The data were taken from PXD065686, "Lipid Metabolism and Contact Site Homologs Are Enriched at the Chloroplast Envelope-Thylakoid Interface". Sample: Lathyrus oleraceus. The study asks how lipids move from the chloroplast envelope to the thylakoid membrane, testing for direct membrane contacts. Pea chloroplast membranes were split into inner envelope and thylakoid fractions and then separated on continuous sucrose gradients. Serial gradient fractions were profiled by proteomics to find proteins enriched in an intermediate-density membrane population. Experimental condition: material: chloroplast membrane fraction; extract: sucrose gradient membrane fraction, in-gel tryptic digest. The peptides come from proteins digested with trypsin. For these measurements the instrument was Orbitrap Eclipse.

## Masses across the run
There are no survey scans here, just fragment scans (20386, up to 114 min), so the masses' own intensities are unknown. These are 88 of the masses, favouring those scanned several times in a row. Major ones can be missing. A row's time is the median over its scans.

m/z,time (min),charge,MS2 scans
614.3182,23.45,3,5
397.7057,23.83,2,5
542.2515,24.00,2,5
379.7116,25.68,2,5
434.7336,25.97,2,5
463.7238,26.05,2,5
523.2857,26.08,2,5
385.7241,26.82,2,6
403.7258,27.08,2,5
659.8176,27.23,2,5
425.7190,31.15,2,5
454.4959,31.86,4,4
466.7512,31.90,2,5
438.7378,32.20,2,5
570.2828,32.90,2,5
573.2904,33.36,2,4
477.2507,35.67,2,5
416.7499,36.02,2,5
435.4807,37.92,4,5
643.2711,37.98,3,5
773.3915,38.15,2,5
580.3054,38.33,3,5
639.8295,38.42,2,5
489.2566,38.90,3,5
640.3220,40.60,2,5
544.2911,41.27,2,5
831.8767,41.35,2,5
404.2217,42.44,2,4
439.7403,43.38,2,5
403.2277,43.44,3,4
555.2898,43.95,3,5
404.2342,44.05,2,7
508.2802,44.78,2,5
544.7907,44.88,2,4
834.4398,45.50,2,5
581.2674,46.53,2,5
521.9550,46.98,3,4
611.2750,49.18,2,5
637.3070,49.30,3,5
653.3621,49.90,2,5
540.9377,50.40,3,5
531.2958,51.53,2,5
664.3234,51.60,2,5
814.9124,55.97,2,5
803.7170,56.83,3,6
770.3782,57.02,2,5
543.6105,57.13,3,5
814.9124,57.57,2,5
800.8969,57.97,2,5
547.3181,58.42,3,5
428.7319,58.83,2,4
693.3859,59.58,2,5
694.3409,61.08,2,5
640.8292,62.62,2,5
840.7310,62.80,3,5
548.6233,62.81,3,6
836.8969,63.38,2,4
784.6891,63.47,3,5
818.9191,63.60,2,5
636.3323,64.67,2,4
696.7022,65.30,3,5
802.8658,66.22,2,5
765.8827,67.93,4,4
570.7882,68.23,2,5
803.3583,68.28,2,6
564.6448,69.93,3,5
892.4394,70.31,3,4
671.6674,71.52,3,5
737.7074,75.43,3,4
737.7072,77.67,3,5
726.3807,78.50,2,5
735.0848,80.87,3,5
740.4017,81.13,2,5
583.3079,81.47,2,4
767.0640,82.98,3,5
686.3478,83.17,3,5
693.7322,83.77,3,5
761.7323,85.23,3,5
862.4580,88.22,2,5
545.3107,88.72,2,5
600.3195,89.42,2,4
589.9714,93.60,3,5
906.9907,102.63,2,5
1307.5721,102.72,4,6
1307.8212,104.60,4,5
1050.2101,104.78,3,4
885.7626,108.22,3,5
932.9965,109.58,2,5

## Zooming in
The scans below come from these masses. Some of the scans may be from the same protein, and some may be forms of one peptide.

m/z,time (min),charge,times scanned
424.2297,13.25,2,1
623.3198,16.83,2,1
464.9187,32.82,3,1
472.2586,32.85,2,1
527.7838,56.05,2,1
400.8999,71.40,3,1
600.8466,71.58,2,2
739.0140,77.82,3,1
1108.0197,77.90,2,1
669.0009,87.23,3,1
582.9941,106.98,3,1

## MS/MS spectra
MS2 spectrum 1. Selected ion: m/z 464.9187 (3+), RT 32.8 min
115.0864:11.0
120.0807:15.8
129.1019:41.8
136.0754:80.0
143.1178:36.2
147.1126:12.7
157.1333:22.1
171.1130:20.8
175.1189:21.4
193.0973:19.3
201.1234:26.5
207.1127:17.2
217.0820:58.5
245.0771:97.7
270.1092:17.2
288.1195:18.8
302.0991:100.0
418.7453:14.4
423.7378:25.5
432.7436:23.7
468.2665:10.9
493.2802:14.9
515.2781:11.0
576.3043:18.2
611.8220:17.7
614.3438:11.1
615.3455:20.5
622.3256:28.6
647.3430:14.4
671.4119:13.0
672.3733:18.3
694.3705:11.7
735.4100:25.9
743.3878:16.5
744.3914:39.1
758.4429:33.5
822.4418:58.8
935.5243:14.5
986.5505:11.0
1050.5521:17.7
Ranking: {"VAATDLSLEAM[+15.9949]KK": "99%"}
Peak annotations:
129.1019	y1-H2O
143.1178	a2
147.1126	y1
171.1130	b2
270.1092	int ATD-H2O
288.1195	int ATD
468.2665	y8 2+
493.2802	y4
576.3043	y10 2+
611.8220	y11 2+
615.3455	y12-CH4SO 2+
622.3256	y5
647.3430	y12 2+
671.4119	y6-CH4SO
735.4100	y6
758.4429	y7-CH4SO
822.4418	y7
935.5243	y8
986.5505	y9-CH4SO
1050.5521	y9

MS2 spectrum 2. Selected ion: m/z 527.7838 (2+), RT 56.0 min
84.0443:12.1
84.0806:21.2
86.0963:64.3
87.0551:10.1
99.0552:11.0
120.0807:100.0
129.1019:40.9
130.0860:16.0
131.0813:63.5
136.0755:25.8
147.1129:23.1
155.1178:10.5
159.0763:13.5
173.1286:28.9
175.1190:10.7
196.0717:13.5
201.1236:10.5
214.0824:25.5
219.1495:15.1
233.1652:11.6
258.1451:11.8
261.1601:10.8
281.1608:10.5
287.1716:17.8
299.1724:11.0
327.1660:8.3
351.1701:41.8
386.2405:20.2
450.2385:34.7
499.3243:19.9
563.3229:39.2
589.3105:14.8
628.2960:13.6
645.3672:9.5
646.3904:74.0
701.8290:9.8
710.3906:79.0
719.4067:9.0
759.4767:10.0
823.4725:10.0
Ranking: {"GSSIFLVGM[+15.9949]K": "99%"}
Peak annotations:
84.0806	imm. K-NH3
86.0963	imm. L/I
120.0807	imm. F
129.1019	y1-H2O
130.0860	y1-NH3
147.1129	y1
173.1286	int SI-CO
201.1236	int SI
214.0824	b3-H2O
233.1652	int IF-CO
261.1601	int IF
287.1716	y3-CH4SO
327.1660	b4-H2O
351.1701	y3
386.2405	y4-CH4SO
450.2385	y4
499.3243	y5-CH4SO
563.3229	y5
646.3904	y6-CH4SO
710.3906	y6
759.4767	y7-CH4SO
823.4725	y7

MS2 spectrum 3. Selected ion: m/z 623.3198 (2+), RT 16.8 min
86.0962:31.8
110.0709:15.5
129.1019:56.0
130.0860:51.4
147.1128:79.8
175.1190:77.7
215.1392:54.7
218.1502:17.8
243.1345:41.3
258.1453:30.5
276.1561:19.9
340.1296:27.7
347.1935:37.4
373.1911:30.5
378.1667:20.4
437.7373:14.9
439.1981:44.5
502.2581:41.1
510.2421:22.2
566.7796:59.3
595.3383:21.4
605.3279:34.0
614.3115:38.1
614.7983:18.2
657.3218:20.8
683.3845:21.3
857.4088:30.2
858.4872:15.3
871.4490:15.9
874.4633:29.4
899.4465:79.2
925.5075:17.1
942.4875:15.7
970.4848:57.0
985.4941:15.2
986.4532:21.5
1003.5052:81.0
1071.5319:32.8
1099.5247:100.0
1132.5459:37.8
Ranking: {"IEEERIEAEK": "99%"}
Peak annotations:
86.0962	imm. L/I
129.1019	y1-H2O
130.0860	y1-NH3
147.1128	y1
215.1392	a2
243.1345	b2
258.1453	y2-H2O
276.1561	y2
347.1935	y3
437.7373	y7 2+
502.2581	y8 2+
566.7796	y9 2+
614.3115	precursor-H2O 2+
657.3218	b5
871.4490	a7
874.4633	y7
899.4465	b7
942.4875	a8
970.4848	b8
985.4941	y8-H2O
1003.5052	y8
1071.5319	a9
1099.5247	b9
1132.5459	y9

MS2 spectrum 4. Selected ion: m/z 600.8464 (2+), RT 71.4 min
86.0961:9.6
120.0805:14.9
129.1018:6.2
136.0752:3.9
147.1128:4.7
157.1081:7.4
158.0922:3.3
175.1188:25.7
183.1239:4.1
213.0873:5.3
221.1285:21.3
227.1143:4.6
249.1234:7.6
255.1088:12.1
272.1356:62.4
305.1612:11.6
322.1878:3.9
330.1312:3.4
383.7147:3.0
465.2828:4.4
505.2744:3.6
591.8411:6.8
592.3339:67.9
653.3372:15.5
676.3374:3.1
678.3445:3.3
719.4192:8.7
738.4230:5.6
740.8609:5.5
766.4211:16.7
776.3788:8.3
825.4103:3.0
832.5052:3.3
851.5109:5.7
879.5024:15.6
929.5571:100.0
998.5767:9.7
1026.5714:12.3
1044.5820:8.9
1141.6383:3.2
Ranking: {"RDPLGNLIFR": "99%"}
Peak annotations:
86.0961	imm. L/I
120.0805	imm. F
157.1081	y1-H2O
158.0922	y1-NH3
175.1188	y1
213.0873	int DP
255.1088	b2-NH3
272.1356	b2
305.1612	y2-NH3
322.1878	y2
383.7147	b7 2+
465.2828	y8 2+
505.2744	b9-NH3 2+
591.8411	precursor-H2O 2+
592.3339	precursor-NH3 2+
653.3372	b6
719.4192	y6
738.4230	a7
766.4211	b7
832.5052	y7
851.5109	a8
879.5024	b8
929.5571	y8
998.5767	a9
1026.5714	b9
1044.5820	y9

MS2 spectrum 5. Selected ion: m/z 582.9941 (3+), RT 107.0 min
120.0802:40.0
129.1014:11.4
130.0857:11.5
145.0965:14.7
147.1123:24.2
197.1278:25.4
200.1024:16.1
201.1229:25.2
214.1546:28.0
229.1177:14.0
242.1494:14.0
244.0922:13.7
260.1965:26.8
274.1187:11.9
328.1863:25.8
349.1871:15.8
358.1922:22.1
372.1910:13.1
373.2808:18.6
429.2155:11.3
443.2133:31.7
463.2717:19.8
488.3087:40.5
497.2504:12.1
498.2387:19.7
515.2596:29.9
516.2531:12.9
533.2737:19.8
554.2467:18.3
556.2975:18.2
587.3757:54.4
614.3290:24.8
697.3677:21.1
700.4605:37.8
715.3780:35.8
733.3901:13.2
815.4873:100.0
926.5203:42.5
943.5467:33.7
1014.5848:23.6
Ranking: {"QIFGSVTAQDLVDIIK": "99%"}
Peak annotations:
120.0802	imm. F
129.1014	y1-H2O
130.0857	y1-NH3
147.1123	y1
200.1024	int AQ
201.1229	int VT
214.1546	a2
229.1177	int DL
242.1494	b2
244.0922	int QD
260.1965	y2
328.1863	int DLV
372.1910	b3-NH3
373.2808	y3
429.2155	b4-NH3
443.2133	int DLVD
463.2717	y8-H2O 2+
488.3087	y4
515.2596	b5-H2O
533.2737	b5
587.3757	y5
614.3290	b6-H2O
700.4605	y6
715.3780	b7-H2O
733.3901	b7
815.4873	y7
926.5203	y8-NH3
943.5467	y8
1014.5848	y9

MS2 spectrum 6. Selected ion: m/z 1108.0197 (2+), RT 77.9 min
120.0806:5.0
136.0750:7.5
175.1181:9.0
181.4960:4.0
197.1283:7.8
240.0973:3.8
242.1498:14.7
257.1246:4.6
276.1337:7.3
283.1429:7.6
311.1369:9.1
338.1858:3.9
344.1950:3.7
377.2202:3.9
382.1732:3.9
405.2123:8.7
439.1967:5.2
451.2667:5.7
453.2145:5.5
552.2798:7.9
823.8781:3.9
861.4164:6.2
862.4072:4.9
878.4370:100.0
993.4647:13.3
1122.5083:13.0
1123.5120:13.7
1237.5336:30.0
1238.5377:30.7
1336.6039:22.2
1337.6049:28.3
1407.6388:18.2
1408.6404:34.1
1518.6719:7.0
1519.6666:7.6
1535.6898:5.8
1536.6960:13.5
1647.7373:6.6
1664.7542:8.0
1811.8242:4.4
Ranking: {"AAVYFQQAVDEDPSNELYR": "99%"}
Peak annotations:
120.0806	imm. F
136.0750	imm. Y
175.1181	y1
242.1498	b3
257.1246	int QQ
276.1337	int FQ
283.1429	int YF-CO
311.1369	int YF
338.1858	y2
377.2202	a4
405.2123	b4
439.1967	int YFQ
451.2667	y3
552.2798	b5
862.4072	b8-NH3
878.4370	y7
993.4647	y8
1122.5083	y9
1123.5120	y9 M+1
1237.5336	y10
1238.5377	y10 M+1
1336.6039	y11
1337.6049	b12
1407.6388	y12
1518.6719	y13-NH3
1519.6666	y13-NH3 M+1
1535.6898	y13

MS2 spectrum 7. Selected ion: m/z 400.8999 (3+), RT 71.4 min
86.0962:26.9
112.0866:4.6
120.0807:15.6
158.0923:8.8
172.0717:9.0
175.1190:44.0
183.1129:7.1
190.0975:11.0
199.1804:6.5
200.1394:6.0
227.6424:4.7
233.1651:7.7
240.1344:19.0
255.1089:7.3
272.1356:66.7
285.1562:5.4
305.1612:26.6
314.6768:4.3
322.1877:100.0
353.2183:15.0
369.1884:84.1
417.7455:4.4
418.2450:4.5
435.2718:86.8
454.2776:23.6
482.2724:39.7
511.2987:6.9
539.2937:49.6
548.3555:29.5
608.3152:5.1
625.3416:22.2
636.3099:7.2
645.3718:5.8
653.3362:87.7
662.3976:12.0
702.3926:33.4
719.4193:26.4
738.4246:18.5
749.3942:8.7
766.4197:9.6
Same neutral mass as scan 4, at another charge and at about the same time. Shared peaks include that scan's b2, b6, b7, y1, y2 and y6.
Ranking: {"RDPLGNLIFR": "99%"}
Peak annotations:
86.0962	imm. L/I
112.0866	imm. R-NH3
120.0807	imm. F
158.0923	y1-NH3
172.0717	int GN
175.1190	y1
255.1089	b2-NH3
272.1356	b2
285.1562	int LGN
305.1612	y2-NH3
322.1877	y2
369.1884	b3
418.2450	y3-NH3
435.2718	y3
454.2776	a4
482.2724	b4
511.2987	a5
539.2937	b5
548.3555	y4
625.3416	a6
636.3099	b6-NH3
645.3718	y5-NH3
653.3362	b6
662.3976	y5
702.3926	y6-NH3
719.4193	y6
738.4246	a7
749.3942	b7-NH3
766.4197	b7

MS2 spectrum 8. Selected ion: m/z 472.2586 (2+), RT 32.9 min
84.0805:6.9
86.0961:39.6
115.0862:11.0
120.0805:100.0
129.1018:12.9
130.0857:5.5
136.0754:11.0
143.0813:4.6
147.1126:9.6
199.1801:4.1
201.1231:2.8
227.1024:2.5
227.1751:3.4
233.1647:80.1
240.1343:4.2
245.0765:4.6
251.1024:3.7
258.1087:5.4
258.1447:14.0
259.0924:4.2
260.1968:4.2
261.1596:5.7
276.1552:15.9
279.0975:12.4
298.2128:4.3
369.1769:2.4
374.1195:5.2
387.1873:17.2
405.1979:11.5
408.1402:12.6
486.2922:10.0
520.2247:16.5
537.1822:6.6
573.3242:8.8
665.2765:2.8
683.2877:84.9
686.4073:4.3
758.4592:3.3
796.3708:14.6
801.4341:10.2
Ranking: {"AADLSPELK": "99%"}
Peak annotations:
84.0805	imm. K-NH3
86.0961	imm. L/I
115.0862	a2
129.1018	y1-H2O
130.0857	y1-NH3
143.0813	b2
147.1126	y1
258.1087	b3
260.1968	y2
486.2922	y4
573.3242	y5
686.4073	y6
801.4341	y7
Probably mixed in: FIYDEEK/2 at m/z 472.22, with b2 261.1596, y2 276.1552, y3 405.1979, y4 520.2247, y5 683.2877, y6 796.3708

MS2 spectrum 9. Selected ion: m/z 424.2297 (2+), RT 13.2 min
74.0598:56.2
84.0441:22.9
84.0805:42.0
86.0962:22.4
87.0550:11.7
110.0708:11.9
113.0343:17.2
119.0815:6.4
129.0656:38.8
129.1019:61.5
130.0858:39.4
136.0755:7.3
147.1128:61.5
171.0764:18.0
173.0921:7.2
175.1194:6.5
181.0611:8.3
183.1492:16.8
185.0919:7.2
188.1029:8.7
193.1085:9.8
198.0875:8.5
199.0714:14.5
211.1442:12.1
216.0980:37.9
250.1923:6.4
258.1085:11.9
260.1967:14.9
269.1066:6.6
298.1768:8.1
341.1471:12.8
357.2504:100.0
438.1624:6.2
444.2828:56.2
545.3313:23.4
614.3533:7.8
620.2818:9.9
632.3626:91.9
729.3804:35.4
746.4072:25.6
Ranking: {"TNSTSPLK": "99%"}
Peak annotations:
74.0598	a1
84.0805	imm. K-NH3
86.0962	imm. L/I
87.0550	imm. N
129.1019	y1-H2O
130.0858	y1-NH3
147.1128	y1
183.1492	int PL-CO
185.0919	int SP
188.1029	a2
198.0875	b2-H2O
199.0714	b2-NH3
211.1442	int PL
216.0980	b2
260.1967	y2
298.1768	int SPL
357.2504	y3
444.2828	y4
545.3313	y5
614.3533	y6-H2O
632.3626	y6
729.3804	y7-NH3
746.4072	y7

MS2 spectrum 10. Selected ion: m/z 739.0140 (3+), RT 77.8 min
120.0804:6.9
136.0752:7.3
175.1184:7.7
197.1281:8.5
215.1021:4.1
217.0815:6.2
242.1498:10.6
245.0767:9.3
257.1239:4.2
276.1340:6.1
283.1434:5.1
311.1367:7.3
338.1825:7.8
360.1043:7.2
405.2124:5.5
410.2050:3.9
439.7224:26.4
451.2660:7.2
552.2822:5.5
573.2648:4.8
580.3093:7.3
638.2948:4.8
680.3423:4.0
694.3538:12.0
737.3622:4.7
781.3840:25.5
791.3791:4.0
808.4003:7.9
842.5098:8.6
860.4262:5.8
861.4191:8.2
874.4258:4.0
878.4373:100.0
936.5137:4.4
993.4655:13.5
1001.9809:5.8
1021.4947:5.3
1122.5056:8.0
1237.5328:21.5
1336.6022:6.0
The same neutral mass as scan 6, in a different charge state and at about the same time. Recurring here: scan 6's y1, y2, y3, y7, y8, y9, y10 and y11.
Ranking: {"AAVYFQQAVDEDPSNELYR": "99%"}
Peak annotations:
120.0804	imm. F
136.0752	imm. Y
175.1184	y1
215.1021	int VD
217.0815	int DE-CO
242.1498	b3
245.0767	int DE
257.1239	int QQ
276.1340	int FQ
283.1434	int YF-CO
311.1367	int YF
338.1825	y2
360.1043	int DED
405.2124	b4
410.2050	int VYF
439.7224	y7 2+
451.2660	y3
552.2822	b5
580.3093	y4
680.3423	b6
694.3538	y5
781.3840	y6
791.3791	b7-NH3
808.4003	b7
860.4262	y7-H2O
861.4191	b8-H2O
878.4373	y7
993.4655	y8
1122.5056	y9
1237.5328	y10
1336.6022	y11

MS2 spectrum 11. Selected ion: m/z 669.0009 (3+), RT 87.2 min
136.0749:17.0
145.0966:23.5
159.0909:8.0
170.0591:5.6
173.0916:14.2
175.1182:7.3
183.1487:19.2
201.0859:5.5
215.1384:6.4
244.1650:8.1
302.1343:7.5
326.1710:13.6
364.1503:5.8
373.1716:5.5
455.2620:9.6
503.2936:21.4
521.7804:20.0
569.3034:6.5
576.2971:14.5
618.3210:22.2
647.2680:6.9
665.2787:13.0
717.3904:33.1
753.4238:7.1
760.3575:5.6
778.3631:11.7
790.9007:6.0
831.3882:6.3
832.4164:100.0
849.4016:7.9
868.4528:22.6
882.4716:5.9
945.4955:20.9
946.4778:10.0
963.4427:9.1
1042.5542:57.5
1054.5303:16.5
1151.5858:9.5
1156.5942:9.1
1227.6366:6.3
Ranking: {"TAEAEYLANPLDVDNLTR": "99%"}
Peak annotations:
136.0749	imm. Y
145.0966	a2
173.0916	b2
175.1182	y1
201.0859	int AE
215.1384	int LT
302.1343	b3
326.1710	int PLD
364.1503	int AEY
373.1716	b4
503.2936	y4
521.7804	y9 2+
618.3210	y5
647.2680	b6-H2O
665.2787	b6
717.3904	y6
760.3575	b7-H2O
778.3631	b7
831.3882	b8-H2O
832.4164	y7
849.4016	b8
945.4955	y8
963.4427	b9
1042.5542	y9
1156.5942	y10
1227.6366	y11
Probably mixed in: WPWDALNPNPK/2 at m/z 669.33, with y2 244.1650, y4 455.2620, y5 569.3034, y7 753.4238, y8 868.4528, y9 1054.5303, y10 1151.5858

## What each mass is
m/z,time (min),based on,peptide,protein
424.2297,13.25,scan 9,TNSTSPLK,HNH nuclease domain-containing protein (A0A9D5ALM9)
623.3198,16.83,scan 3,IEEERIEAEK,RPL9
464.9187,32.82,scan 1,VAATDLSLEAM[+15.9949]KK,"Inactive shikimate kinase like 1, chloroplastic (A0A9D5GWM5)"
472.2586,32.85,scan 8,AADLSPELK,"Inactive shikimate kinase like 1, chloroplastic (A0A9D5GWM5)"
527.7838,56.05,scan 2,GSSIFLVGM[+15.9949]K,"Inactive shikimate kinase like 1, chloroplastic (A0A9D5GWM5)"
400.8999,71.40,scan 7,RDPLGNLIFR,HNH nuclease domain-containing protein (A0A9D5ALM9)
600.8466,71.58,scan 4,RDPLGNLIFR,HNH nuclease domain-containing protein (A0A9D5ALM9)
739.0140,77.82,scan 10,AAVYFQQAVDEDPSNELYR,Mitochondrial import receptor subunit tom20 (A0A9D5GWG0)
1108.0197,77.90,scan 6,AAVYFQQAVDEDPSNELYR,Mitochondrial import receptor subunit tom20 (A0A9D5GWG0)
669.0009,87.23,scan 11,TAEAEYLANPLDVDNLTR,Mitochondrial import receptor subunit tom20 (A0A9D5GWG0)
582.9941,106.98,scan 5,QIFGSVTAQDLVDIIK,RPL9

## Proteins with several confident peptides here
- Scans 1, 2 and 8: 3 peptides of Inactive shikimate kinase like 1, chloroplastic (KIW84_012463, A0A9D5GWM5). These scans cover residues 64-95 of its 286 residues.
- Scans 3 and 5: 2 peptides of Large ribosomal subunit protein bL9c (RPL9, P11894). These scans cover residues 95-104 and 135-150 of its 194 residues.
- Scans 4, 7 and 9: 2 peptides of HNH nuclease domain-containing protein (KIW84_041654, A0A9D5ALM9). These scans cover residues 22-29 and 101-110 of its 199 residues.
- Scans 6, 10 and 11: 2 peptides of Mitochondrial import receptor subunit tom20 (KIW84_012257, A0A9D5GWG0). These scans cover residues 20-37 and 106-124 of its 205 residues.